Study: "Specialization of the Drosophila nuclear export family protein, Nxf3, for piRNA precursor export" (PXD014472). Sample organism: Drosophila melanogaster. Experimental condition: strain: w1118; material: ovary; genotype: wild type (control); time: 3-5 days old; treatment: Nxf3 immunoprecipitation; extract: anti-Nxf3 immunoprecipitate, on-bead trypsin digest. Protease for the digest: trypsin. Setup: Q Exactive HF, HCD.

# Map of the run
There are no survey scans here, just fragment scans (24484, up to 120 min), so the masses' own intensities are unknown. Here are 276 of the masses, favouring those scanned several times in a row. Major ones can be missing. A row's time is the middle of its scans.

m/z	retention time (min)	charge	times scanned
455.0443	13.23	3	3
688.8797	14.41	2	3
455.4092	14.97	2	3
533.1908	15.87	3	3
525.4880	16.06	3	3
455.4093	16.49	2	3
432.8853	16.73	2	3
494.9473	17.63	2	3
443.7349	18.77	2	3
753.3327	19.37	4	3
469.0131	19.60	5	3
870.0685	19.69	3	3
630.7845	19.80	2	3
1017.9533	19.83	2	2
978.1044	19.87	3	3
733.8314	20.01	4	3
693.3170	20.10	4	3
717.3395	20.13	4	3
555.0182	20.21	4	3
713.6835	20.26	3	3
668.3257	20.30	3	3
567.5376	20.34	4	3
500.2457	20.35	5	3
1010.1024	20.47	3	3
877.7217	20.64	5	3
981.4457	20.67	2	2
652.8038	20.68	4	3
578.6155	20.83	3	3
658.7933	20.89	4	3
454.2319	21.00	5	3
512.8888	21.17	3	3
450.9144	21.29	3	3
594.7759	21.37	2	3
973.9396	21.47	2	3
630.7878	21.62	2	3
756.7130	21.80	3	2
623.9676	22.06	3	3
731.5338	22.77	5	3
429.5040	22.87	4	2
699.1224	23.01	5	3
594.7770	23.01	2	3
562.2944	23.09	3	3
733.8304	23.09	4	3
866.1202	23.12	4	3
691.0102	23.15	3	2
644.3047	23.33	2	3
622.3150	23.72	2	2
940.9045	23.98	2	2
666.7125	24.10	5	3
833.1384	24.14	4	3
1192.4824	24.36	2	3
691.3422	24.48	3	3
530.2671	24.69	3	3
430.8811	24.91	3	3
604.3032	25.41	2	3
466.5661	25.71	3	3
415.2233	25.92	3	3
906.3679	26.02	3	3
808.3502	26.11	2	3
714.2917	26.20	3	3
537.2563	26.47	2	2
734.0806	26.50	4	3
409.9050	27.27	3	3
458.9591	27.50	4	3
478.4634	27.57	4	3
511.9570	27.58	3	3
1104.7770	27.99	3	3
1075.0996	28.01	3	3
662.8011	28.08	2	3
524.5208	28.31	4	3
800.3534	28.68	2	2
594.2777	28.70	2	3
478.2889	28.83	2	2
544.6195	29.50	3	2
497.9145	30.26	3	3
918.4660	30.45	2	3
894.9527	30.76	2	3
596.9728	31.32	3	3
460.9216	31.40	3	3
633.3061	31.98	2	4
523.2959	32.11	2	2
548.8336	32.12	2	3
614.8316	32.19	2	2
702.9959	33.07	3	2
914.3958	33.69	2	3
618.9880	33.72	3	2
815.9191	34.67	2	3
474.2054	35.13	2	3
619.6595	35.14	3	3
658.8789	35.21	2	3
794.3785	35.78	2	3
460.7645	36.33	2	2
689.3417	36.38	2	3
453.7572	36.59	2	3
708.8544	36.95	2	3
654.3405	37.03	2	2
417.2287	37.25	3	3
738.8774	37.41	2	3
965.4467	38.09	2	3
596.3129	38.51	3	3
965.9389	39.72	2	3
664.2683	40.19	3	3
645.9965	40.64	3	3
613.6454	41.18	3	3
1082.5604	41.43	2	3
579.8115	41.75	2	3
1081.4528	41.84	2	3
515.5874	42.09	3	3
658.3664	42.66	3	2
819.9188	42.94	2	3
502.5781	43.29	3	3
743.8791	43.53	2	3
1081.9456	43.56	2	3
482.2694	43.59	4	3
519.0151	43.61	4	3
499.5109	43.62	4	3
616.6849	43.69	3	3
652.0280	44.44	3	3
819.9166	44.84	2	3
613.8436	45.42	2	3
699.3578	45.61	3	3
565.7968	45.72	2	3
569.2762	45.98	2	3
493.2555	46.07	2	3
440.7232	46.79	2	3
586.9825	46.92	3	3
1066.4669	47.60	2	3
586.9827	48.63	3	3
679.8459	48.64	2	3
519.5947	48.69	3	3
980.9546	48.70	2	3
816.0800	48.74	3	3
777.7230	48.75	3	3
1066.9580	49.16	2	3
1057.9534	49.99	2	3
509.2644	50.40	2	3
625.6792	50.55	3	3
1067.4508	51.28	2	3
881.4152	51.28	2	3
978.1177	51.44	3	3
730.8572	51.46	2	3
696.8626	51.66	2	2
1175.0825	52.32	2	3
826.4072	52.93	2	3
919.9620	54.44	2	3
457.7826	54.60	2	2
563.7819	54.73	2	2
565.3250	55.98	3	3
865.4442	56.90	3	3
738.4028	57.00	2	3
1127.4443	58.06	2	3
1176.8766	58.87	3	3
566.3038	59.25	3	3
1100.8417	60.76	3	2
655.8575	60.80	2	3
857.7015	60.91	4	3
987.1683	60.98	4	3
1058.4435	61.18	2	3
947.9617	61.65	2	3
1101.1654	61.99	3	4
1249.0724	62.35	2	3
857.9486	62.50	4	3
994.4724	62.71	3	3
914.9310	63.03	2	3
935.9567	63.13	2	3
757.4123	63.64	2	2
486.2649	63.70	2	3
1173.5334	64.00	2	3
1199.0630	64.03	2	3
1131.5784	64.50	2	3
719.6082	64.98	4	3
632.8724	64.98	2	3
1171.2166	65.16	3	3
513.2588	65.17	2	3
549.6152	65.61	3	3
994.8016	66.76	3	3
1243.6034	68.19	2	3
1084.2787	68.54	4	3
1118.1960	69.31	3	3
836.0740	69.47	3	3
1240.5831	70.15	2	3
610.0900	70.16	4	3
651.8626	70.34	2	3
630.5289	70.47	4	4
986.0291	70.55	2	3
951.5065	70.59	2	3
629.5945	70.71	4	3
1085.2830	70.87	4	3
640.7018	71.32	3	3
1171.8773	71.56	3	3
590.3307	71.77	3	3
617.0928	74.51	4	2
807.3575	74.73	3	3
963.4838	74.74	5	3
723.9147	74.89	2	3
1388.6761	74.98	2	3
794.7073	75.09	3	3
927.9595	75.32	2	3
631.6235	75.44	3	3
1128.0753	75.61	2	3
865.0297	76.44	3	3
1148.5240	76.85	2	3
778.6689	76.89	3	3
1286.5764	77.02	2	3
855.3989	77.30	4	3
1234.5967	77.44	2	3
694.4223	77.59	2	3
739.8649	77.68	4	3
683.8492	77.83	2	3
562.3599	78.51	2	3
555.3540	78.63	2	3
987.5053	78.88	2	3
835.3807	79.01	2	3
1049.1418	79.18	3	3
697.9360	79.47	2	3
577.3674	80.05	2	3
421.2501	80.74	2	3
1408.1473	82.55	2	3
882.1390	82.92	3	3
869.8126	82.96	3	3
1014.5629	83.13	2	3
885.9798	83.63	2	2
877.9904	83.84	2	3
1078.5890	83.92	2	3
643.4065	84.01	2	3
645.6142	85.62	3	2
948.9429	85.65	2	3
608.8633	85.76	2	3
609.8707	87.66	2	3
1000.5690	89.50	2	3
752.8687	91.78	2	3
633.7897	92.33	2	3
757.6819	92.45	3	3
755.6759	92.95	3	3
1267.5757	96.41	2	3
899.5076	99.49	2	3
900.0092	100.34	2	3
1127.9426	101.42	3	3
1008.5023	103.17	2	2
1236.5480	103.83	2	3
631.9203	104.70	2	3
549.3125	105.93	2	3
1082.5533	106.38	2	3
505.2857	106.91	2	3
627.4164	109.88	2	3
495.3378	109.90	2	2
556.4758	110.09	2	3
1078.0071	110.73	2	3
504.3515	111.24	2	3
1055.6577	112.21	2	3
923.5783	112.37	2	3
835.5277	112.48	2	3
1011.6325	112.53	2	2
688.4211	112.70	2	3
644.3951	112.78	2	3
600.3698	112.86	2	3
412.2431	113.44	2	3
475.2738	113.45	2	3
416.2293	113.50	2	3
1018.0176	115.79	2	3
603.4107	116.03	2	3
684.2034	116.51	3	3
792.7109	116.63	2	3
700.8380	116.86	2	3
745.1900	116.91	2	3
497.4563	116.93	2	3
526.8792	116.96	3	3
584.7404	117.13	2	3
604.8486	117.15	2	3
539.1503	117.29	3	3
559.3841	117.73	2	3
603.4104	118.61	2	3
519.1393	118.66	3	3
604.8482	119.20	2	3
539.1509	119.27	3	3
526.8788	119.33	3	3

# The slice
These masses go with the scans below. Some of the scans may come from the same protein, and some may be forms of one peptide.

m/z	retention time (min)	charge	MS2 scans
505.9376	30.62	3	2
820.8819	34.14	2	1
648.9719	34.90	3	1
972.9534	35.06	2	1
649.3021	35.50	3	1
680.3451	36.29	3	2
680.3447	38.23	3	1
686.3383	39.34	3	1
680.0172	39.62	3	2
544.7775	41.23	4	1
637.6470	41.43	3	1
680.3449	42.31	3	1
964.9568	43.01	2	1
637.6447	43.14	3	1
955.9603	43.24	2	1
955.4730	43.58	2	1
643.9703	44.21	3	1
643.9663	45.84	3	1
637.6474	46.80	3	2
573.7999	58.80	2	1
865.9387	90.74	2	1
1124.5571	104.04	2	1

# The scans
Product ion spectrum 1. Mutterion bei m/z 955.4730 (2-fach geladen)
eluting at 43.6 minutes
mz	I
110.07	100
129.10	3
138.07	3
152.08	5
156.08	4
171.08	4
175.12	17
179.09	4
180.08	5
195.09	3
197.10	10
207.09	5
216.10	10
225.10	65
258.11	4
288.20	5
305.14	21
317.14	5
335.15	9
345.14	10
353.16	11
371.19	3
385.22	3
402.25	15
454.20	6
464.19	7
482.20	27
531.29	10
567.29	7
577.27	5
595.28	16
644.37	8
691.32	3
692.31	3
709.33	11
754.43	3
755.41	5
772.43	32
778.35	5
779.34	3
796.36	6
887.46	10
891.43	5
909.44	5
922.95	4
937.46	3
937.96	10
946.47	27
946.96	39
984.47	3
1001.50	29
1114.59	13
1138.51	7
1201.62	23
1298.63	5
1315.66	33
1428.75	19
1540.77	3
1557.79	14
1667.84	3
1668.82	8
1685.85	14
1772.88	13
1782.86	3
Peak annotations: {"110.07": "immonium H", "175.12": "y1", "197.10": "a2", "207.09": "b2-H2O", "216.10": "internal-SQ", "225.10": "b2", "258.11": "internal-QE", "288.20": "y2", "335.15": "b3-H2O", "345.14": "internal-SQE", "353.16": "b3", "371.19": "internal-QEL", "385.22": "y3-NH3", "402.25": "y3", "454.20": "a4", "464.19": "b4-H2O", "482.20": "b4", "531.29": "y4", "567.29": "a5", "577.27": "b5-H2O", "595.28": "b5", "644.37": "y5", "691.32": "b6-H2O", "692.31": "b6-NH3", "709.33": "b6", "754.43": "y6-H2O", "755.41": "y6-NH3", "772.43": "y6", "778.35": "b7-H2O", "779.34": "b7-NH3", "796.36": "b7", "887.46": "y7", "891.43": "b8-H2O", "909.44": "b8", "946.47": "precursor-H2O²⁺", "946.96": "precursor-NH3²⁺", "984.47": "y8-NH3", "1001.50": "y8", "1114.59": "y9", "1138.51": "b10", "1201.62": "y10", "1298.63": "y11-NH3", "1315.66": "y11", "1428.75": "y12", "1540.77": "y13-NH3", "1557.79": "y13", "1667.84": "y14-H2O", "1668.82": "y14-NH3", "1685.85": "y14", "1772.88": "y15"}
ID: HSQELNSINDQLENLR (very strong, 99%)
Source protein: Myosin heavy chain, non-muscle (zip, Q99323)

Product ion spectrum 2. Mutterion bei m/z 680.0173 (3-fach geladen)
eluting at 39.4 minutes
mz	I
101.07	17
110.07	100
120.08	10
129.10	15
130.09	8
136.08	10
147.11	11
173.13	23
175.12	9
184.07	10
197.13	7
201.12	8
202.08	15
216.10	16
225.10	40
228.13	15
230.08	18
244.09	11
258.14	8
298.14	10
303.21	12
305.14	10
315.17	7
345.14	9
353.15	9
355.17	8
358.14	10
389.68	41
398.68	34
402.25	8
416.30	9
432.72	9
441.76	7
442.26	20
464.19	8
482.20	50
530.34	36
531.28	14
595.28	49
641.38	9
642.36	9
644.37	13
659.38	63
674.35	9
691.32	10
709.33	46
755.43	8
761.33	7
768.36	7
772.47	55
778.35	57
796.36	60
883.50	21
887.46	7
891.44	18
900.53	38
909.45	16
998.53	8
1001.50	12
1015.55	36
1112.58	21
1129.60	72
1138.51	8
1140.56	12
Against scan 1, the neutral mass is about 128.10 Da heavier. The peaks in common include that scan's b2, b3, b4, b5, b6, b7, b8 and b10. Moved by the same mass: that scan's y1 to 303.21 (y2 here), y2 to 416.30 (y3 here), y3 to 530.34 (y4 here), y4 to 659.38 (y5 here), y5 to 772.47 (y6 here).
Peak annotations: {"101.07": "immonium Q", "110.07": "immonium H", "129.10": "y1-H2O", "130.09": "y1-NH3", "147.11": "y1", "173.13": "internal-SI-CO", "184.07": "internal-NS-H2O", "201.12": "internal-SI", "202.08": "internal-NS", "216.10": "internal-SQ", "225.10": "b2", "228.13": "internal-LN", "230.08": "internal-ND", "244.09": "internal-DQ", "298.14": "b5²⁺", "303.21": "y2", "315.17": "internal-LNS", "345.14": "internal-SQE", "353.15": "b3", "355.17": "b6²⁺", "358.14": "internal-NDQ", "389.68": "b7-H2O²⁺", "398.68": "b7²⁺", "416.30": "y3", "441.76": "y7-H2O²⁺", "442.26": "y7-NH3²⁺", "464.19": "b4-H2O", "482.20": "b4", "530.34": "y4", "595.28": "b5", "641.38": "y5-H2O", "659.38": "y5", "691.32": "b6-H2O", "709.33": "b6", "768.36": "a7", "772.47": "y6", "778.35": "b7-H2O", "796.36": "b7", "883.50": "y7-NH3", "891.44": "b8-H2O", "900.53": "y7", "909.45": "b8", "998.53": "y8-NH3", "1015.55": "y8", "1112.58": "y9-NH3", "1129.60": "y9", "1138.51": "b10"}
ID: HSQELNSINDQLENLRK (very strong, 99%)
Source protein: Myosin heavy chain, non-muscle (zip, Q99323)

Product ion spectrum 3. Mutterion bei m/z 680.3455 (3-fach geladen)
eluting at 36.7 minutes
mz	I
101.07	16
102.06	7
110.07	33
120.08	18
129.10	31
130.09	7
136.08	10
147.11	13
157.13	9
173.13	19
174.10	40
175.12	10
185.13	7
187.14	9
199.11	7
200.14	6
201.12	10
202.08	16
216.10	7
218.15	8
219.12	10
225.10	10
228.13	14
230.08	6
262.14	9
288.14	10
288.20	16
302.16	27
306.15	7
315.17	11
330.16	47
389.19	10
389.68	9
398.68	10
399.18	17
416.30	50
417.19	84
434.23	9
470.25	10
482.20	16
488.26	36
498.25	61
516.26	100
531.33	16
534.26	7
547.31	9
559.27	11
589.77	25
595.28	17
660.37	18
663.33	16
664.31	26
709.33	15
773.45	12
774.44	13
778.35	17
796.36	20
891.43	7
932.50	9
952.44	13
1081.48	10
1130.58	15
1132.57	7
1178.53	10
Relative to scan 2, this peptide measures about 0.98 Da heavier. Recurring here: that scan's b2, b4, b5, b6, b7, b7²⁺, y1 and y3. Moved by the same mass: scan 2's y4 to 531.33, y5 to 660.37, y6 to 773.45, y9 to 1130.58.
Peak annotations: {"101.07": "immonium Q", "102.06": "immonium E", "110.07": "immonium H", "129.10": "y1-H2O", "130.09": "y1-NH3", "147.11": "y1", "200.14": "y3-NH3²⁺", "225.10": "b2", "315.17": "internal-LNS", "389.68": "b7-H2O²⁺", "398.68": "b7²⁺", "416.30": "y3", "482.20": "b4", "531.33": "y4", "595.28": "b5", "660.37": "y5", "709.33": "b6", "773.45": "y6", "778.35": "b7-H2O", "796.36": "b7", "891.43": "b8-H2O", "1130.58": "y9"}
ID: HSQELNSINDQLEN[Deamidated]LRK (very strong, 99%)
Source protein: Myosin heavy chain, non-muscle (zip, Q99323)

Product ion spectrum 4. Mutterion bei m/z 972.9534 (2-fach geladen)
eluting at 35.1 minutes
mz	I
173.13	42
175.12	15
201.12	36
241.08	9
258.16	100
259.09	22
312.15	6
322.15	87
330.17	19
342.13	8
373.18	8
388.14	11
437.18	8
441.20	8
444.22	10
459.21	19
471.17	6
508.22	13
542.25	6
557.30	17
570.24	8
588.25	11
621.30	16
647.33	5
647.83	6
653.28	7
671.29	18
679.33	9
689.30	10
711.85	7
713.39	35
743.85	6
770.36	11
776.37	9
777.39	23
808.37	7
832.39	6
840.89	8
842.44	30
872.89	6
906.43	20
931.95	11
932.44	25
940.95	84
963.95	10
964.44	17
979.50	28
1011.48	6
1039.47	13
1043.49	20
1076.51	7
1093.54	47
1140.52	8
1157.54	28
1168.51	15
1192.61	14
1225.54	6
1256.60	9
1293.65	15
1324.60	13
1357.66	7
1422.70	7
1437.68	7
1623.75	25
Peak annotations: {"173.13": "a2", "175.12": "y1", "201.12": "b2", "241.08": "internal-EE-H2O", "258.16": "y2-CH4SO", "259.09": "internal-EE", "312.15": "b3-H2O", "322.15": "y2", "330.17": "b3", "373.18": "y3-CH4SO", "388.14": "internal-EEE", "437.18": "y3", "441.20": "b4-H2O", "444.22": "y4-CH4SO", "459.21": "b4", "508.22": "y4", "557.30": "y5-CH4SO", "570.24": "b5-H2O", "588.25": "b5", "621.30": "y5", "647.33": "y12-CH4SO²⁺", "647.83": "y12-CH4SO²⁺ isotope", "671.29": "b6-H2O", "679.33": "y12²⁺", "689.30": "b6", "711.85": "y13-CH4SO²⁺", "713.39": "y7-CH4SO", "743.85": "y13²⁺", "770.36": "b7-H2O", "776.37": "y14-CH4SO²⁺", "777.39": "y7", "808.37": "y14²⁺", "840.89": "y15-CH4SO²⁺", "842.44": "y8-CH4SO", "872.89": "y15²⁺", "906.43": "y8", "940.95": "precursor-CH4SO²⁺", "963.95": "precursor-H2O²⁺", "964.44": "precursor-NH3²⁺", "979.50": "y9-CH4SO", "1011.48": "a9", "1039.47": "b9", "1043.49": "y9", "1093.54": "y10-CH4SO", "1140.52": "a10", "1157.54": "y10", "1168.51": "b10", "1192.61": "y11-CH4SO", "1225.54": "b11", "1256.60": "y11", "1293.65": "y12-CH4SO", "1324.60": "b12", "1357.66": "y12", "1422.70": "y13-CH4SO", "1437.68": "b13", "1623.75": "b15"}
ID: SLEEETVNHEGVLADM[Oxidation]R (very strong, 99%)
Source protein: Myosin heavy chain, non-muscle (zip, Q99323)

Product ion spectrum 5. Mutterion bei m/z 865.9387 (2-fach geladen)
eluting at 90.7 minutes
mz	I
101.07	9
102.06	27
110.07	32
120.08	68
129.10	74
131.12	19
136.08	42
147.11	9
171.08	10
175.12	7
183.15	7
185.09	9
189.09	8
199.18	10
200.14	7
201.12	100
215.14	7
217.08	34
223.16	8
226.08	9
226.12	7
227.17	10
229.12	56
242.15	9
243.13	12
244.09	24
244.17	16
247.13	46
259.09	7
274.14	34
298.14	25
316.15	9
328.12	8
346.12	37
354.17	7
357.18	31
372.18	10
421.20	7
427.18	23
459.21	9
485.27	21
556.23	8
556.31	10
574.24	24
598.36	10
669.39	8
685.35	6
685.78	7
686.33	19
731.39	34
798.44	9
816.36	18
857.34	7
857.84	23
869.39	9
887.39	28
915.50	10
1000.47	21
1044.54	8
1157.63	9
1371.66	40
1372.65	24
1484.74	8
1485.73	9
Peak annotations: {"102.06": "immonium E", "189.09": "internal-SE-CO", "199.18": "internal-LL-CO", "201.12": "a2", "215.14": "internal-EL-CO", "217.08": "internal-SE", "226.08": "internal-NE-H2O", "227.17": "internal-LL", "229.12": "b2", "243.13": "internal-EL", "244.09": "internal-NE", "247.13": "y2", "259.09": "internal-EE", "298.14": "b3-H2O", "316.15": "b3", "328.12": "internal-SEE-H2O", "346.12": "internal-SEE", "357.18": "internal-NEL", "427.18": "b4-H2O", "459.21": "internal-LSEE", "485.27": "internal-LKNE", "556.23": "b5-H2O", "574.24": "b5", "686.33": "b12²⁺", "731.39": "y6", "816.36": "b7", "869.39": "b8-H2O", "887.39": "b8", "915.50": "y8", "1000.47": "b9", "1044.54": "y9", "1157.63": "y10", "1371.66": "b12", "1484.74": "b13", "1485.73": "y13-NH3"}
ID: DLSEELEALKNELLD (very strong, 99%)
Source protein: Myosin heavy chain, non-muscle (zip, Q99323)

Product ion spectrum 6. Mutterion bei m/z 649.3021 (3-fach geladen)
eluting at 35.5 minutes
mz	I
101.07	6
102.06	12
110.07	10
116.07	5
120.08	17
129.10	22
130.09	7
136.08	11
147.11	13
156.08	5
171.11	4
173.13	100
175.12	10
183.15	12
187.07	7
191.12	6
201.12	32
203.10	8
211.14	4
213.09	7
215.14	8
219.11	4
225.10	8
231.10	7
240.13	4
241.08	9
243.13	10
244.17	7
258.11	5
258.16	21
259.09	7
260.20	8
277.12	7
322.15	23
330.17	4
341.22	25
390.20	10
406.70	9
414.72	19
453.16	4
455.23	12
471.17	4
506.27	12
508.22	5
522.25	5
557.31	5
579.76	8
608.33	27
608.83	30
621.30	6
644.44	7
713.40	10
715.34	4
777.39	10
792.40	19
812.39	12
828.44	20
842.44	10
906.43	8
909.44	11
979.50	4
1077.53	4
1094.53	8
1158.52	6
Relative to scan 4, this peptide measures about 0.99 Da heavier. Shared peaks include that scan's b2, b3, y1, y2, y4, y5, y7 and y8. Moved by the same mass: scan 4's y10 to 1158.52.
Peak annotations: {"102.06": "immonium E", "110.07": "immonium H", "173.13": "a2", "175.12": "y1", "201.12": "b2", "258.16": "y2-CH4SO", "322.15": "y2", "330.17": "b3", "341.22": "internal-GVLA", "508.22": "y4", "522.25": "y9²⁺", "557.31": "y5-CH4SO", "579.76": "y10²⁺", "621.30": "y5", "713.40": "y7-CH4SO", "777.39": "y7", "842.44": "y8-CH4SO", "906.43": "y8", "979.50": "y9-CH4SO", "1094.53": "y10-CH4SO", "1158.52": "y10"}
ID: SLEEETVN[Deamidated]HEGVLADM[Oxidation]R (very strong, 99%)
Source protein: Myosin heavy chain, non-muscle (zip, Q99323)

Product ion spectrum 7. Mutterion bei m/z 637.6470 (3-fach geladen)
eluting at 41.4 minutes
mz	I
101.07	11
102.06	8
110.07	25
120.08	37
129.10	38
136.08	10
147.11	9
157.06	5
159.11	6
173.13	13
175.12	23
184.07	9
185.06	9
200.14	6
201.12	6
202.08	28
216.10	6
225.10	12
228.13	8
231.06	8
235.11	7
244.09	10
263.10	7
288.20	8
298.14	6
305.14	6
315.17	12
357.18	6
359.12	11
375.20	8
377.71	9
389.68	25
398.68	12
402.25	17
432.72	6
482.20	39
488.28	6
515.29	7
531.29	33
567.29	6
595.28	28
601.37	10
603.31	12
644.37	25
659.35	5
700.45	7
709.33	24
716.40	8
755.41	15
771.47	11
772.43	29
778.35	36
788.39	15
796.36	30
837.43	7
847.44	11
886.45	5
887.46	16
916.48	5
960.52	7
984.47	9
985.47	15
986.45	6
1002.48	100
Against scan 1, this peptide measures about 0.99 Da heavier. The peaks in common include that scan's b7, y1, y2, y3, y4, y5, y6 and y7. Moved by the same mass: that scan's y8 to 1002.48.
Peak annotations: {"101.07": "immonium Q", "102.06": "immonium E", "110.07": "immonium H", "173.13": "internal-SI-CO", "175.12": "y1", "184.07": "internal-NS-H2O", "200.14": "internal-LN-CO", "201.12": "internal-SI", "202.08": "internal-NS", "216.10": "internal-SQ", "225.10": "b2", "228.13": "internal-LN", "231.06": "internal-N[Deamidated]D", "244.09": "internal-DQ", "288.20": "y2", "298.14": "b5²⁺", "315.17": "internal-LNS", "357.18": "internal-ELN", "359.12": "internal-N[Deamidated]DQ", "377.71": "y6-H2O²⁺", "389.68": "b7-H2O²⁺", "398.68": "b7²⁺", "402.25": "y3", "482.20": "b4", "531.29": "y4", "567.29": "a5", "595.28": "b5", "644.37": "y5", "709.33": "b6", "755.41": "y6-NH3", "772.43": "y6", "778.35": "b7-H2O", "796.36": "b7", "887.46": "y7", "984.47": "y8-H2O", "1002.48": "y8"}
ID: HSQELNSIN[Deamidated]DQLENLR (very strong, 99%)
Source protein: Myosin heavy chain, non-muscle (zip, Q99323)

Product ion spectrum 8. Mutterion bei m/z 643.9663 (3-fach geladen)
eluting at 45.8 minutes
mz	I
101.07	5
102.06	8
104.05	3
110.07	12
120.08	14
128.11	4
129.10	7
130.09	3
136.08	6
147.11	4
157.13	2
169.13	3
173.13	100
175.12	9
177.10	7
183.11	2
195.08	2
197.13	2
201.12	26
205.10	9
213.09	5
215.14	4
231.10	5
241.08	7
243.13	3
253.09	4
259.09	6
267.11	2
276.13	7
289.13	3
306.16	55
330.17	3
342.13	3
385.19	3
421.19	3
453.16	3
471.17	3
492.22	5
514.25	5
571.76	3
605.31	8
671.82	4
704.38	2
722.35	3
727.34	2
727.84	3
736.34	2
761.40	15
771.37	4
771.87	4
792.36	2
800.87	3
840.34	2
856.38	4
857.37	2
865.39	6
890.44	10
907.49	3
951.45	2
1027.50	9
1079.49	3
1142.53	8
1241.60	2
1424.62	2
Relative to scan 6, this peptide measures about 16.01 Da lighter. Shared peaks include scan 6's b2, b3 and y1. Shifted by that mass, divided by the ion's charge: scan 6's y5 to 605.31, y7 to 761.40, y8 to 890.44, y9²⁺ to 514.25, y10 to 1142.53.
Peak annotations: {"102.06": "immonium E", "104.05": "immonium M", "110.07": "immonium H", "173.13": "a2", "175.12": "y1", "183.11": "b2-H2O", "201.12": "b2", "213.09": "internal-ET-H2O", "215.14": "internal-LE-CO", "231.10": "internal-ET", "241.08": "internal-EE-H2O", "243.13": "internal-LE", "253.09": "internal-N[Deamidated]H", "259.09": "internal-EE", "267.11": "internal-HE", "289.13": "y2-NH3", "306.16": "y2", "330.17": "b3", "421.19": "y3", "492.22": "y4", "514.25": "y9²⁺", "571.76": "y10²⁺", "605.31": "y5", "671.82": "y12²⁺", "704.38": "y6", "727.34": "y13-H2O²⁺", "727.84": "y13-NH3²⁺", "736.34": "y13²⁺", "761.40": "y7", "792.36": "y14-NH3²⁺", "800.87": "y14²⁺", "856.38": "y15-H2O²⁺", "865.39": "y15²⁺", "890.44": "y8", "1027.50": "y9", "1142.53": "y10", "1241.60": "y11"}
ID: SLEEETVN[Deamidated]HEGVLADMR (very strong, 99%)
Source protein: Myosin heavy chain, non-muscle (zip, Q99323)

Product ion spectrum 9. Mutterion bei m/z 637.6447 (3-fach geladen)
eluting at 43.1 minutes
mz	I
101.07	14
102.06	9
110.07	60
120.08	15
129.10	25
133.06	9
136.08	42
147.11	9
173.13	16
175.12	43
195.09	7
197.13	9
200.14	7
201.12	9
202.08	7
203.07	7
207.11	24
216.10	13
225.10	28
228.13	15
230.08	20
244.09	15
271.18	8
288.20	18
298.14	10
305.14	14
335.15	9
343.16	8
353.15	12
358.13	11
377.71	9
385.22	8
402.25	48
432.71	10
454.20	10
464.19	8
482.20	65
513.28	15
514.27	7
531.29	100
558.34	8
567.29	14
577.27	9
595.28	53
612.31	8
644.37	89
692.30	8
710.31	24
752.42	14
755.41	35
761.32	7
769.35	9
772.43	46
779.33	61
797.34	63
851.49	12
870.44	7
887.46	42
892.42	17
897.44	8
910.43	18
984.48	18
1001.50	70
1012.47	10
The same precursor as scan 7, but 2 min later. A modification may sit on another residue here, which would move the fragments between the two sites. Recurring here: that scan's b5²⁺, y1, y2, y3, y4, y5, y6 and y7.
Peak annotations: {"101.07": "immonium Q", "102.06": "immonium E", "110.07": "immonium H", "173.13": "internal-SI-CO", "175.12": "y1", "200.14": "internal-IN-CO", "201.12": "internal-SI", "202.08": "internal-ND-CO", "203.07": "internal-N[Deamidated]S", "216.10": "internal-SQ", "225.10": "b2", "228.13": "internal-IN", "230.08": "internal-ND", "244.09": "internal-DQ", "271.18": "y2-NH3", "288.20": "y2", "298.14": "b5²⁺", "335.15": "b3-H2O", "343.16": "internal-IND", "353.15": "b3", "358.13": "internal-NDQ", "377.71": "y6-H2O²⁺", "385.22": "y3-NH3", "402.25": "y3", "464.19": "b4-H2O", "482.20": "b4", "513.28": "y4-H2O", "514.27": "y4-NH3", "531.29": "y4", "567.29": "a5", "577.27": "b5-H2O", "595.28": "b5", "644.37": "y5", "692.30": "b6-H2O", "710.31": "b6", "755.41": "y6-NH3", "769.35": "a7", "772.43": "y6", "779.33": "b7-H2O", "797.34": "b7", "870.44": "y7-NH3", "887.46": "y7", "892.42": "b8-H2O", "910.43": "b8", "984.48": "y8-NH3", "1001.50": "y8"}
ID: HSQELN[Deamidated]SINDQLENLR (very strong, 99%)
Source protein: Myosin heavy chain, non-muscle (zip, Q99323)

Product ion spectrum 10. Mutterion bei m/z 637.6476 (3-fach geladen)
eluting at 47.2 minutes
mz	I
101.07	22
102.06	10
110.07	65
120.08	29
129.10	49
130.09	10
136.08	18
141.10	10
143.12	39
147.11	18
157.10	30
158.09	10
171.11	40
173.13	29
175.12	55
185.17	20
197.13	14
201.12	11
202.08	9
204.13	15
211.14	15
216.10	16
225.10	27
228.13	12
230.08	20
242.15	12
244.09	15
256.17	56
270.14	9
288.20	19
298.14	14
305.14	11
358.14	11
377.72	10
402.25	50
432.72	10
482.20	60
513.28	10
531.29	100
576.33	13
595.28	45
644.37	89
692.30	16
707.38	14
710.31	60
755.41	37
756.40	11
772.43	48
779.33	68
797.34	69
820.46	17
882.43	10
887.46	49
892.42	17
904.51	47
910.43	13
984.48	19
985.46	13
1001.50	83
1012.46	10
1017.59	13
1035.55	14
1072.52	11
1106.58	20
The same precursor as scan 7, but 6 min later. A modification may sit on another residue here, which would move the fragments between the two sites. Shared peaks include that scan's b5²⁺, y1, y2, y3, y4, y5, y6 and y7.
Peak annotations: {"101.07": "immonium Q", "102.06": "immonium E", "110.07": "immonium H", "158.09": "y1-NH3", "173.13": "internal-SI-CO", "175.12": "y1", "201.12": "internal-SI", "202.08": "internal-ND-CO", "216.10": "internal-SQ", "225.10": "b2", "228.13": "internal-IN", "230.08": "internal-ND", "242.15": "internal-QL", "244.09": "internal-DQ", "288.20": "y2", "298.14": "b5²⁺", "358.14": "internal-NDQ", "377.72": "y6-H2O²⁺", "402.25": "y3", "482.20": "b4", "513.28": "y4-H2O", "531.29": "y4", "595.28": "b5", "644.37": "y5", "692.30": "b6-H2O", "710.31": "b6", "755.41": "y6-NH3", "772.43": "y6", "779.33": "b7-H2O", "797.34": "b7", "882.43": "a8", "887.46": "y7", "892.42": "b8-H2O", "910.43": "b8", "984.48": "y8-NH3", "1001.50": "y8"}
ID: HSQELN[Deamidated]SINDQLENLR (very strong, 99%)
Source protein: Myosin heavy chain, non-muscle (zip, Q99323)

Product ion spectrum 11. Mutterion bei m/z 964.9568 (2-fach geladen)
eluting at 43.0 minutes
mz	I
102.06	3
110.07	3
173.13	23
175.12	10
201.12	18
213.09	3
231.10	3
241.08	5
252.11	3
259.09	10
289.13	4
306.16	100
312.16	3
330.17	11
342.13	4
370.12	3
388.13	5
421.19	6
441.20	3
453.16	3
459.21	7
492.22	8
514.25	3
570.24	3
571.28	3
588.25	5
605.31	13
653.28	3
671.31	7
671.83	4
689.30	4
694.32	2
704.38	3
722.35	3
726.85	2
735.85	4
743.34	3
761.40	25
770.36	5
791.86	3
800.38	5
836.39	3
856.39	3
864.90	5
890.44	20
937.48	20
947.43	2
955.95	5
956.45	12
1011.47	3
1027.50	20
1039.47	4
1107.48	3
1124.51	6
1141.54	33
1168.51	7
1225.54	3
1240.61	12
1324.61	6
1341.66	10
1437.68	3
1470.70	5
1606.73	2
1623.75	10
Relative to scan 8, this peptide measures about 0.98 Da lighter. The peaks in common include that scan's y3, y4, y5, y6, y7, y8, y9 and y9²⁺. Moved by the same mass, divided by the ion's charge: scan 8's y10 to 1141.54, y10²⁺ to 571.28, y11 to 1240.61, y13²⁺ to 735.85, y14²⁺ to 800.38.
Peak annotations: {"102.06": "immonium E", "110.07": "immonium H", "173.13": "a2", "175.12": "y1", "201.12": "b2", "213.09": "internal-ET-H2O", "231.10": "internal-ET", "241.08": "internal-EE-H2O", "252.11": "internal-NH", "259.09": "internal-EE", "289.13": "y2-NH3", "306.16": "y2", "312.16": "b3-H2O", "330.17": "b3", "370.12": "internal-EEE-H2O", "388.13": "internal-EEE", "421.19": "y3", "441.20": "b4-H2O", "459.21": "b4", "492.22": "y4", "514.25": "y9²⁺", "570.24": "b5-H2O", "571.28": "y10²⁺", "588.25": "b5", "605.31": "y5", "689.30": "b6", "704.38": "y6", "726.85": "y13-H2O²⁺", "735.85": "y13²⁺", "761.40": "y7", "770.36": "b7-H2O", "791.86": "y14-NH3²⁺", "800.38": "y14²⁺", "856.39": "y15-NH3²⁺", "864.90": "y15²⁺", "890.44": "y8", "955.95": "precursor-H2O²⁺", "956.45": "precursor-NH3²⁺", "1011.47": "a9", "1027.50": "y9", "1039.47": "b9", "1124.51": "y10-NH3", "1141.54": "y10", "1168.51": "b10", "1225.54": "b11", "1240.61": "y11", "1324.61": "b12", "1341.66": "y12", "1437.68": "b13", "1470.70": "y13", "1606.73": "b15-NH3", "1623.75": "b15"}
ID: SLEEETVNHEGVLADMR (very strong, 99%)
Source protein: Myosin heavy chain, non-muscle (zip, Q99323)

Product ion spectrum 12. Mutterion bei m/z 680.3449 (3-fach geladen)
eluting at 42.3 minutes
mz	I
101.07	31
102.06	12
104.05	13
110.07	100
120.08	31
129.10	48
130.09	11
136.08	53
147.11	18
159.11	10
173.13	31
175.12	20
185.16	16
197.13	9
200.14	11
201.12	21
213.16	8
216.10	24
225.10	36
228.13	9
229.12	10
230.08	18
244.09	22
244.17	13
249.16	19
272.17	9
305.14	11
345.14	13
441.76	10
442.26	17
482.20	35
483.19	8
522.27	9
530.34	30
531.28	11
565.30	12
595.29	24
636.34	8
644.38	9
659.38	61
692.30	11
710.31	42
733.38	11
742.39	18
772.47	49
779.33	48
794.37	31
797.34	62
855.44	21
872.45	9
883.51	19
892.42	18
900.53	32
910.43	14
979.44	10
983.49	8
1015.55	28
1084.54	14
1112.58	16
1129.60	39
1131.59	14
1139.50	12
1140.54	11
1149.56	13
Same precursor as scan 3, but 6 min later. A modification may sit on another residue here, which would move the fragments between the two sites. Recurring here: that scan's b2, b4, b5 and y1.
Peak annotations: {"101.07": "immonium Q", "102.06": "immonium E", "110.07": "immonium H", "129.10": "y1-H2O", "130.09": "y1-NH3", "147.11": "y1", "173.13": "internal-SI-CO", "200.14": "y3-NH3²⁺", "201.12": "internal-SI", "216.10": "internal-SQ", "225.10": "b2", "228.13": "internal-IN", "229.12": "internal-LN[Deamidated]", "230.08": "internal-ND", "244.09": "internal-DQ", "345.14": "internal-SQE", "441.76": "y7-H2O²⁺", "442.26": "y7-NH3²⁺", "482.20": "b4", "530.34": "y4", "565.30": "y9²⁺", "595.29": "b5", "659.38": "y5", "692.30": "b6-H2O", "710.31": "b6", "772.47": "y6", "779.33": "b7-H2O", "797.34": "b7", "892.42": "b8-H2O", "900.53": "y7", "910.43": "b8", "1015.55": "y8", "1112.58": "y9-NH3", "1129.60": "y9", "1139.50": "b10"}
ID: HSQELN[Deamidated]SINDQLENLRK (very strong, 99%)
Source protein: Myosin heavy chain, non-muscle (zip, Q99323)

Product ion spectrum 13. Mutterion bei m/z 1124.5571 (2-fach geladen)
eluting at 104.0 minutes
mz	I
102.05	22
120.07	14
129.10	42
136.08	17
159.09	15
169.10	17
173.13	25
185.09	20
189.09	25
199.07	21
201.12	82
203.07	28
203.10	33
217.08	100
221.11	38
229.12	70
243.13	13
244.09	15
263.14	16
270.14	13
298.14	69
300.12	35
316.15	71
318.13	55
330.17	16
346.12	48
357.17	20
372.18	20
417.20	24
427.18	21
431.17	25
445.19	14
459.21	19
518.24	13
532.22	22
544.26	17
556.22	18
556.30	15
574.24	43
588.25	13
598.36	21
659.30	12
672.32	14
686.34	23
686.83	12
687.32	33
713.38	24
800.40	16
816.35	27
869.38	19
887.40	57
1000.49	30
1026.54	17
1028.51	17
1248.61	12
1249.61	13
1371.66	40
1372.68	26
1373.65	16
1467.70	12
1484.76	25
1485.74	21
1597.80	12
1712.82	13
Compared with scan 5, the neutral mass is about 517.24 Da heavier. Recurring here: that scan's b3, b5, b7, b8, b9, b12, b12²⁺ and b13. Moved by the same mass: that scan's y6 to 1248.61 (y11 here).
Peak annotations: {"102.05": "y1-H2O", "120.07": "y1", "189.09": "internal-SE-CO", "199.07": "internal-SE-H2O", "201.12": "a2", "203.07": "internal-DS", "203.10": "y2-H2O", "217.08": "internal-SE", "221.11": "y2", "229.12": "b2", "243.13": "internal-EL", "244.09": "internal-NE", "298.14": "b3-H2O", "316.15": "b3", "318.13": "y3-H2O", "330.17": "internal-LSE", "346.12": "internal-SEE", "357.17": "internal-NEL", "372.18": "internal-EEL", "417.20": "a4", "427.18": "b4-H2O", "445.19": "b4", "459.21": "internal-LSEE", "518.24": "y5-H2O", "556.22": "b5-H2O", "574.24": "b5", "686.34": "b12²⁺", "687.32": "b6", "816.35": "b7", "869.38": "b8-H2O", "887.40": "b8", "1000.49": "b9", "1248.61": "y11", "1249.61": "y11 isotope", "1371.66": "b12", "1467.70": "b13-NH3", "1484.76": "b13"}
ID: DLSEELEALKNELLDSLDTT (very strong, 99%)
Source protein: Myosin heavy chain, non-muscle (zip, Q99323)

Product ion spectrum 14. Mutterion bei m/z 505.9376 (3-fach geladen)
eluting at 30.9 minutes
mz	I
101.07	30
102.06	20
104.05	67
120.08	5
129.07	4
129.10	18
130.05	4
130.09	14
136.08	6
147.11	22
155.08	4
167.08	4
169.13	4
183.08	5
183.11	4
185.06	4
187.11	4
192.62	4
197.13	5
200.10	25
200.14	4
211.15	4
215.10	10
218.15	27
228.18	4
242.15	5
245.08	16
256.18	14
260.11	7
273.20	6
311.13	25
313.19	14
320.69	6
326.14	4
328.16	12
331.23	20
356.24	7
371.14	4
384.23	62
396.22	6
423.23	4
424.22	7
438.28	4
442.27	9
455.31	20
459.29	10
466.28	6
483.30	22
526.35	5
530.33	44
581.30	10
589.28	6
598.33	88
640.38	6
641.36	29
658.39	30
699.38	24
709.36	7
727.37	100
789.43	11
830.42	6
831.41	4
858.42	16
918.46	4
Peak annotations: {"101.07": "immonium Q", "102.06": "immonium E", "104.05": "immonium M", "120.08": "b2-NH3²⁺", "129.10": "y1-H2O", "130.09": "y1-NH3", "147.11": "y1", "187.11": "internal-VD-CO", "192.62": "b3²⁺", "200.10": "internal-QA", "200.14": "y2-H2O", "215.10": "internal-VD", "218.15": "y2", "228.18": "a2", "242.15": "internal-QL", "245.08": "internal-DE", "256.18": "b2", "260.11": "internal-MQ", "313.19": "internal-AQL", "328.16": "internal-QAQ", "331.23": "y3", "356.24": "a3", "384.23": "b3", "442.27": "y4-NH3", "455.31": "a4", "459.29": "y4", "466.28": "b4-NH3", "483.30": "b4", "530.33": "y5", "581.30": "b5-NH3", "598.33": "b5", "641.36": "y6-NH3", "658.39": "y6", "699.38": "a6", "709.36": "b6-H2O", "727.37": "b6", "789.43": "y7", "830.42": "a7", "858.42": "b7", "918.46": "y8"}
ID: RVQVDEMQAQLAK (very strong, 99%)
Source protein: Myosin heavy chain, non-muscle (zip, Q99323)

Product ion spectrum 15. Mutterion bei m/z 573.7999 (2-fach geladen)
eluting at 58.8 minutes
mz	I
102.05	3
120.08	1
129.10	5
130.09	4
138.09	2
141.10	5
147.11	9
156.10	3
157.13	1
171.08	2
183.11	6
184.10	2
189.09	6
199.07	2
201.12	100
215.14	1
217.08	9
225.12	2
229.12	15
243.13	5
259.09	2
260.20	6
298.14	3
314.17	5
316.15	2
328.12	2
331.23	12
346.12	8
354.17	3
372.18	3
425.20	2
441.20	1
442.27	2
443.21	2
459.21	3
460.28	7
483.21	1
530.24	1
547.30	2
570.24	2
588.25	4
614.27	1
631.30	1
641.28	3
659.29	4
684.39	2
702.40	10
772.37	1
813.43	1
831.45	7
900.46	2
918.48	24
Relative to scan 5, the neutral mass is about 584.28 Da lighter. Shared peaks include that scan's b2 and b3. Moved by the same mass: scan 5's y6 to 147.11 (y1 here), y9 to 460.28 (y4 here).
Peak annotations: {"102.05": "immonium E", "129.10": "y1-H2O", "130.09": "y1-NH3", "147.11": "y1", "189.09": "internal-SE-CO", "199.07": "internal-SE-H2O", "201.12": "a2", "215.14": "internal-EL-CO", "217.08": "internal-SE", "225.12": "internal-EL-H2O", "229.12": "b2", "243.13": "internal-EL", "259.09": "internal-EE", "260.20": "y2", "298.14": "b3-H2O", "314.17": "internal-LEA", "316.15": "b3", "328.12": "internal-SEE-H2O", "331.23": "y3", "346.12": "internal-SEE", "354.17": "internal-EEL-H2O", "372.18": "internal-EEL", "442.27": "y4-H2O", "443.21": "internal-ELEA", "459.21": "internal-LSEE", "460.28": "y4", "684.39": "y6-H2O", "702.40": "y6", "813.43": "y7-H2O", "831.45": "y7", "900.46": "y8-H2O", "918.48": "y8"}
ID: DLSEELEALK (very strong, 99%)
Source protein: Myosin heavy chain, non-muscle (zip, Q99323)

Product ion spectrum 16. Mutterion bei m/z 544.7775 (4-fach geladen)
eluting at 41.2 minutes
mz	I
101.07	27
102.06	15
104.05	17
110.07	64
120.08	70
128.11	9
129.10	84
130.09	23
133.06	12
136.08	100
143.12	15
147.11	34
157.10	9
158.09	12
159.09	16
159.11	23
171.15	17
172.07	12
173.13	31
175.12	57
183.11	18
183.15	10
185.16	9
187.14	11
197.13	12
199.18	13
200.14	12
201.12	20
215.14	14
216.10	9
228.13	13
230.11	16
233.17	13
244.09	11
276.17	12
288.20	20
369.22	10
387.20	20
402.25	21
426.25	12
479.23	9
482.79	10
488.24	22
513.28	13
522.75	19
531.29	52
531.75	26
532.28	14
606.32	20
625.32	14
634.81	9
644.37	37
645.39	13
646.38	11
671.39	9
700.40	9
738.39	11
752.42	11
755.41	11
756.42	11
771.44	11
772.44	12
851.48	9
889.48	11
Relative to scan 10, the neutral mass is about 265.16 Da heavier. Shared peaks include scan 10's y1, y2, y3, y4, y5 and y6.
Peak annotations: {"101.07": "immonium Q", "102.06": "immonium E", "110.07": "immonium H", "158.09": "y1-NH3", "175.12": "y1", "288.20": "y2", "402.25": "y3", "479.23": "b8-H2O²⁺", "488.24": "b8²⁺", "513.28": "y4-H2O", "522.75": "b9-H2O²⁺", "531.29": "y4", "531.75": "b9²⁺", "644.37": "y5", "755.41": "y6-NH3", "772.44": "y6"}
ID: HKHSQELN[Deamidated]SINDQLENLR (moderate, 70%); alternatively HKHSQ[Deamidated]ELNSINDQLENLR (very weak, 10%)
Source protein: Myosin heavy chain, non-muscle (zip, Q99323), if the peptide is right

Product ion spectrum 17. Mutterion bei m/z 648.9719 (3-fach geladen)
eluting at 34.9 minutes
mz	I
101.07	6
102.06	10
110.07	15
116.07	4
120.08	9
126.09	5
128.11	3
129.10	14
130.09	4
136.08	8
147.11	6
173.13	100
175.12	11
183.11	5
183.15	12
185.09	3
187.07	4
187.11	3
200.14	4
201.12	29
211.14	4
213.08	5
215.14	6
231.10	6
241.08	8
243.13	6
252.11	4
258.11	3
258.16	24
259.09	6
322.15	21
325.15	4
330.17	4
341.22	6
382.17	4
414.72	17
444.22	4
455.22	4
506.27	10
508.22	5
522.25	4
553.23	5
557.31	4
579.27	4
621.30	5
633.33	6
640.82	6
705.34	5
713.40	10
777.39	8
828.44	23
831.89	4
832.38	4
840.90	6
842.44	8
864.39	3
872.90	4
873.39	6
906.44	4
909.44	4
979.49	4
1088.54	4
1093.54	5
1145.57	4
The same neutral mass as scan 4, in a different charge state and at about the same time. The peaks in common include scan 4's b3, y1, y2, y4, y5, y7, y8 and y15²⁺.
Peak annotations: {"102.06": "immonium E", "110.07": "immonium H", "173.13": "a2", "175.12": "y1", "183.11": "b2-H2O", "187.07": "internal-EG", "201.12": "b2", "215.14": "internal-LE-CO", "231.10": "internal-ET", "241.08": "internal-EE-H2O", "243.13": "internal-LE", "252.11": "internal-NH", "258.16": "y2-CH4SO", "259.09": "internal-EE", "322.15": "y2", "330.17": "b3", "341.22": "internal-GVLA", "444.22": "y4-CH4SO", "508.22": "y4", "522.25": "y9²⁺", "557.31": "y5-CH4SO", "579.27": "y10²⁺", "621.30": "y5", "713.40": "y7-CH4SO", "777.39": "y7", "840.90": "y15-CH4SO²⁺", "842.44": "y8-CH4SO", "864.39": "y15-NH3²⁺", "872.90": "y15²⁺", "873.39": "y15²⁺ isotope", "906.44": "y8", "979.49": "y9-CH4SO", "1093.54": "y10-CH4SO"}
ID: SLEEETVNHEGVLADM[Oxidation]R (very strong, 99%)
Source protein: Myosin heavy chain, non-muscle (zip, Q99323)

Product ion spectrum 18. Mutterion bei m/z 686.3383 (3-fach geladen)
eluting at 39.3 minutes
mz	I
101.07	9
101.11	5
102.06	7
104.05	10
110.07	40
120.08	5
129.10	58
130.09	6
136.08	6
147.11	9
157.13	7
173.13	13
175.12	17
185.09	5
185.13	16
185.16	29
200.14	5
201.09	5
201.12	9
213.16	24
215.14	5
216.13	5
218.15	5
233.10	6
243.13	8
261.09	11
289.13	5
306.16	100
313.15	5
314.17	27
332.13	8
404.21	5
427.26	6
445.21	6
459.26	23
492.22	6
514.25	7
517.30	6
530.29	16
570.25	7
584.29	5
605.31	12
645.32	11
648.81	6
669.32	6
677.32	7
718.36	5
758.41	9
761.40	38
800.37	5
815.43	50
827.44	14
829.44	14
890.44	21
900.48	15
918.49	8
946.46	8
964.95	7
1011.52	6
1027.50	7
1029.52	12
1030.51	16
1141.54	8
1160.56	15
Against scan 11, this peptide measures about 128.09 Da heavier. The peaks in common include scan 11's y4, y5, y7, y8, y9, y9²⁺, y10 and y14²⁺.
Peak annotations: {"101.11": "a1", "102.06": "immonium E", "104.05": "immonium M", "110.07": "immonium H", "175.12": "y1", "216.13": "b2", "289.13": "y2-NH3", "306.16": "y2", "492.22": "y4", "514.25": "y9²⁺", "584.29": "b10²⁺", "605.31": "y5", "648.81": "b11²⁺", "677.32": "b12²⁺", "761.40": "y7", "800.37": "y14²⁺", "890.44": "y8", "964.95": "y17²⁺", "1027.50": "y9", "1030.51": "b9", "1141.54": "y10"}
ID: KSLEEETVNHEGVLADMR (very strong, 99%)
Source protein: Myosin heavy chain, non-muscle (zip, Q99323)

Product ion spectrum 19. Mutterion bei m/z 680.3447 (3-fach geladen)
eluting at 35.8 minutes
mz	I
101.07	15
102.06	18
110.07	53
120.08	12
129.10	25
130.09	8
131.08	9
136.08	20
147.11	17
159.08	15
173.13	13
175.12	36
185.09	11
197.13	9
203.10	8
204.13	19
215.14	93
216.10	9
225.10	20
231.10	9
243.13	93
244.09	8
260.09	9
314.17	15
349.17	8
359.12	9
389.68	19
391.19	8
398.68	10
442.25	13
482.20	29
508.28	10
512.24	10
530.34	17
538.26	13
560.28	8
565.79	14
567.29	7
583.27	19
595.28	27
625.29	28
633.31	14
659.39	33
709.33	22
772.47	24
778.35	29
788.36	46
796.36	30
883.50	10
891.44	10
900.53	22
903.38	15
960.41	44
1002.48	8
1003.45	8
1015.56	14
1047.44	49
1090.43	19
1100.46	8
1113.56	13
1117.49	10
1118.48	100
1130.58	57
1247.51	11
Same precursor as scan 12, but 6 min earlier. A modification may sit on another residue here, which would move the fragments between the two sites. The peaks in common include scan 12's b4, b5, y1, y4, y5, y6, y7 and y8.
Peak annotations: {"101.07": "immonium Q", "102.06": "immonium E", "110.07": "immonium H", "129.10": "y1-H2O", "130.09": "y1-NH3", "147.11": "y1", "225.10": "b2", "359.12": "internal-N[Deamidated]DQ", "389.68": "b7-H2O²⁺", "398.68": "b7²⁺", "442.25": "y7-NH3²⁺", "482.20": "b4", "508.28": "y8²⁺", "530.34": "y4", "565.79": "y9²⁺", "567.29": "a5", "595.28": "b5", "659.39": "y5", "709.33": "b6", "772.47": "y6", "778.35": "b7-H2O", "796.36": "b7", "883.50": "y7-NH3", "891.44": "b8-H2O", "900.53": "y7", "1015.56": "y8", "1113.56": "y9-NH3", "1130.58": "y9"}
ID: HSQELNSIN[Deamidated]DQLENLRK (very strong, 99%)
Source protein: Myosin heavy chain, non-muscle (zip, Q99323)

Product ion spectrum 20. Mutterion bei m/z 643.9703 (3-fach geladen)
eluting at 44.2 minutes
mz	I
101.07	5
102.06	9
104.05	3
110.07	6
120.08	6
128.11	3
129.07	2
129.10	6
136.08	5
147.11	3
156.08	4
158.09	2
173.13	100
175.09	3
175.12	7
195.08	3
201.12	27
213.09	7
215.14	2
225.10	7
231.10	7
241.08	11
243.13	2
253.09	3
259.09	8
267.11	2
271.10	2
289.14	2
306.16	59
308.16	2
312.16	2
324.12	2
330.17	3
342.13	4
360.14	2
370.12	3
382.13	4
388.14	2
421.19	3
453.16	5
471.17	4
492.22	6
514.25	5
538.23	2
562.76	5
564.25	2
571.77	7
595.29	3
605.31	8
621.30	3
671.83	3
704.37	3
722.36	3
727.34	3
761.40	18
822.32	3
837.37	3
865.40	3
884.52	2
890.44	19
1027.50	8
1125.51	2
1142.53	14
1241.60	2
Same precursor as scan 8, but 2 min earlier. Recurring here: scan 8's y8, y9, y9²⁺, y10, y10²⁺, y11, y12²⁺ and y15²⁺.
Peak annotations: {"102.06": "immonium E", "104.05": "immonium M", "110.07": "immonium H", "158.09": "y1-NH3", "173.13": "a2", "175.12": "y1", "201.12": "b2", "213.09": "internal-ET-H2O", "215.14": "internal-LE-CO", "225.10": "internal-N[Deamidated]H-CO", "231.10": "internal-ET", "241.08": "internal-EE-H2O", "243.13": "internal-LE", "253.09": "internal-N[Deamidated]H", "259.09": "internal-EE", "267.11": "internal-HE", "306.16": "y2", "312.16": "b3-H2O", "330.17": "b3", "342.13": "internal-EET-H2O", "360.14": "internal-EET", "370.12": "internal-EEE-H2O", "382.13": "internal-N[Deamidated]HE", "388.14": "internal-EEE", "421.19": "y3", "492.22": "y4", "514.25": "y9²⁺", "562.76": "y10-H2O²⁺", "571.77": "y10²⁺", "605.31": "y5", "621.30": "y11²⁺", "671.83": "y12²⁺", "704.37": "y6", "727.34": "y13-H2O²⁺", "761.40": "y7", "865.40": "y15²⁺", "890.44": "y8", "1027.50": "y9", "1125.51": "y10-NH3", "1142.53": "y10", "1241.60": "y11"}
ID: SLEEETVN[Deamidated]HEGVLADMR (very strong, 99%)
Source protein: Myosin heavy chain, non-muscle (zip, Q99323)

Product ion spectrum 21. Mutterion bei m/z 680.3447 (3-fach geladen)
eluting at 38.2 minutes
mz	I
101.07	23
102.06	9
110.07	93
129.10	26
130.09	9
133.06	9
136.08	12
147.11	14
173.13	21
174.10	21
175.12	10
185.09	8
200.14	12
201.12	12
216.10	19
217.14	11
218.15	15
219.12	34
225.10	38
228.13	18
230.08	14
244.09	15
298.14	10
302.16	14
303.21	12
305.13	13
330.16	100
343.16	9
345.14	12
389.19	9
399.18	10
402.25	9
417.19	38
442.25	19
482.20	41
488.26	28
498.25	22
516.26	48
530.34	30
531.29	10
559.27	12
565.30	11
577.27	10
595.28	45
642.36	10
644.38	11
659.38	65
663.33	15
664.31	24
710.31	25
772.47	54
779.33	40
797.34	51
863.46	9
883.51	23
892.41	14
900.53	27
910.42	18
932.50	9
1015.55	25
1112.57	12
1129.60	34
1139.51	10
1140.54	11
The same precursor as scan 19, but 2 min later. A modification may sit on another residue here, which would move the fragments between the two sites. Shared peaks include that scan's b4, b5, y1, y4, y5, y6, y7 and y8.
Peak annotations: {"101.07": "immonium Q", "102.06": "immonium E", "110.07": "immonium H", "129.10": "y1-H2O", "130.09": "y1-NH3", "147.11": "y1", "173.13": "internal-SI-CO", "200.14": "y3-NH3²⁺", "201.12": "internal-SI", "216.10": "internal-SQ", "225.10": "b2", "228.13": "internal-IN", "230.08": "internal-ND", "244.09": "internal-DQ", "298.14": "b5²⁺", "303.21": "y2", "343.16": "internal-IND", "345.14": "internal-SQE", "399.18": "b7²⁺", "442.25": "y7-NH3²⁺", "482.20": "b4", "530.34": "y4", "565.30": "y9²⁺", "577.27": "b5-H2O", "595.28": "b5", "642.36": "y5-NH3", "659.38": "y5", "710.31": "b6", "772.47": "y6", "779.33": "b7-H2O", "797.34": "b7", "883.51": "y7-NH3", "892.41": "b8-H2O", "900.53": "y7", "910.42": "b8", "1015.55": "y8", "1112.57": "y9-NH3", "1129.60": "y9", "1139.51": "b10"}
ID: HSQELN[Deamidated]SINDQLENLRK (very strong, 98%)
Source protein: Myosin heavy chain, non-muscle (zip, Q99323)

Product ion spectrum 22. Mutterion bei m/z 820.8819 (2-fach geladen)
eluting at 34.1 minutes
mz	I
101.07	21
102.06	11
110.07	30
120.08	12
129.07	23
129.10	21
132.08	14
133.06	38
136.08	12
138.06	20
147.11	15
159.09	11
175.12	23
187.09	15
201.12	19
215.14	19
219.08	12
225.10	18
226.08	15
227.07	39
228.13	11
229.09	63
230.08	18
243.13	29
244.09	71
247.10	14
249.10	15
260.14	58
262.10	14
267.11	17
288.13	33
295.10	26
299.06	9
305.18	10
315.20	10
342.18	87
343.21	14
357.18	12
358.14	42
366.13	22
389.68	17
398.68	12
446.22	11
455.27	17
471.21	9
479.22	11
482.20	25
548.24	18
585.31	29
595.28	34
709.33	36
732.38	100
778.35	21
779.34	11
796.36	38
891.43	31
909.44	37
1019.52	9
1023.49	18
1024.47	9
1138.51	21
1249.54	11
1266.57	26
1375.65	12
Against scan 1, the neutral mass is about 269.18 Da lighter. Shared peaks include scan 1's b2, b4, b5, b6, b7, b8 and b10. Shifted by that mass: scan 1's y3 to 133.06 (y1 here), y4 to 262.10 (y2 here).
Peak annotations: {"101.07": "immonium Q", "102.06": "immonium E", "110.07": "immonium H", "133.06": "y1", "225.10": "b2", "244.09": "y2-H2O", "262.10": "y2", "357.18": "y3-H2O", "358.14": "internal-NDQ", "389.68": "b7-H2O²⁺", "398.68": "b7²⁺", "446.22": "b8-H2O²⁺", "482.20": "b4", "595.28": "b5", "709.33": "b6", "778.35": "b7-H2O", "779.34": "b7-NH3", "796.36": "b7", "891.43": "b8-H2O", "909.44": "b8", "1023.49": "b9", "1138.51": "b10", "1249.54": "b11-NH3", "1266.57": "b11"}
ID: HSQELNSINDQLEN (very strong, 99%)
Source protein: Myosin heavy chain, non-muscle (zip, Q99323)

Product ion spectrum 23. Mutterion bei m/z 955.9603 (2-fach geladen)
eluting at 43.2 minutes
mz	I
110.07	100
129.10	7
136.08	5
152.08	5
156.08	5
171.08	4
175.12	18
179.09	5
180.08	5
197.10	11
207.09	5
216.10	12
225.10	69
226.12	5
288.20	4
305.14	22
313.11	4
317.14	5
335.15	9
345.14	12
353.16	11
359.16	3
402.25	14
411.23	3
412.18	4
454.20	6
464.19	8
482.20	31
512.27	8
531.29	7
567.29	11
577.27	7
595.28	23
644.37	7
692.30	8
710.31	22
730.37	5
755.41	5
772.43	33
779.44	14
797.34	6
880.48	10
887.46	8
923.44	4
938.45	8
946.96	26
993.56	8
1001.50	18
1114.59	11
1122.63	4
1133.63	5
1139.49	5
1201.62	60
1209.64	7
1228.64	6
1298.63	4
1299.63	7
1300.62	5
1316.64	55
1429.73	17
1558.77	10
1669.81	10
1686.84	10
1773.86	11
The same neutral mass as scan 9, in a different charge state and at about the same time. Recurring here: scan 9's y1, y2, y3, y4, y5, y6, y7 and y8.
Peak annotations: {"110.07": "immonium H", "175.12": "y1", "197.10": "a2", "207.09": "b2-H2O", "216.10": "internal-SQ", "225.10": "b2", "288.20": "y2", "335.15": "b3-H2O", "345.14": "internal-SQE", "353.16": "b3", "402.25": "y3", "454.20": "a4", "464.19": "b4-H2O", "482.20": "b4", "531.29": "y4", "567.29": "a5", "577.27": "b5-H2O", "595.28": "b5", "644.37": "y5", "692.30": "b6-H2O", "710.31": "b6", "772.43": "y6", "797.34": "b7", "887.46": "y7", "946.96": "precursor-H2O²⁺", "1001.50": "y8", "1114.59": "y9", "1139.49": "b10", "1201.62": "y10", "1298.63": "y11-H2O", "1299.63": "y11-NH3", "1316.64": "y11", "1429.73": "y12", "1558.77": "y13", "1669.81": "y14-NH3", "1686.84": "y14", "1773.86": "y15"}
ID: HSQELN[Deamidated]SINDQLENLR (very strong, 99%)
Source protein: Myosin heavy chain, non-muscle (zip, Q99323)

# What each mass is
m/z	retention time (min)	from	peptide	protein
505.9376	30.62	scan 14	RVQVDEMQAQLAK	zip
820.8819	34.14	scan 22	HSQELNSINDQLEN	zip
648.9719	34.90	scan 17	SLEEETVNHEGVLADM[Oxidation]R	zip
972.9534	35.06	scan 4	SLEEETVNHEGVLADM[Oxidation]R	zip
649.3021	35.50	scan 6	SLEEETVN[Deamidated]HEGVLADM[Oxidation]R	zip
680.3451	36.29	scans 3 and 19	HSQELNSIN[Deamidated]DQLENLRK	zip
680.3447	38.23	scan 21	HSQELN[Deamidated]SINDQLENLRK	zip
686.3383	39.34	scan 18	KSLEEETVNHEGVLADMR	zip
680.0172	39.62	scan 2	HSQELNSINDQLENLRK	zip
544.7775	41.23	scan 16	HKHSQELN[Deamidated]SINDQLENLR (uncertain)	zip, if the peptide is right
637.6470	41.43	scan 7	HSQELNSIN[Deamidated]DQLENLR	zip
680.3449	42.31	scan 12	HSQELN[Deamidated]SINDQLENLRK	zip
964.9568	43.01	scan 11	SLEEETVNHEGVLADMR	zip
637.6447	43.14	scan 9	HSQELN[Deamidated]SINDQLENLR	zip
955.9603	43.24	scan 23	HSQELN[Deamidated]SINDQLENLR	zip
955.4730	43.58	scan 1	HSQELNSINDQLENLR	zip
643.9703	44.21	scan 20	SLEEETVN[Deamidated]HEGVLADMR	zip
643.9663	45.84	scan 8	SLEEETVN[Deamidated]HEGVLADMR	zip
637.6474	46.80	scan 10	HSQELN[Deamidated]SINDQLENLR	zip
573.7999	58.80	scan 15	DLSEELEALK	zip
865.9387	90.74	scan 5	DLSEELEALKNELLD	zip
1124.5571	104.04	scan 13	DLSEELEALKNELLDSLDTT	zip

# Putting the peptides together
- Scans 1, 2, 3, 4, 5, 6, 7, 8, 9, 10, 11, 12, 13, 14, 15, 17, 18, 19, 20, 21, 22 and 23: 9 peptides of Myosin heavy chain, non-muscle (zip, Q99323). These scans cover residues 1159-1171, 1227-1246, 1265-1282 and 1285-1301 of its 2057 residues. Scan 16 may belong here too.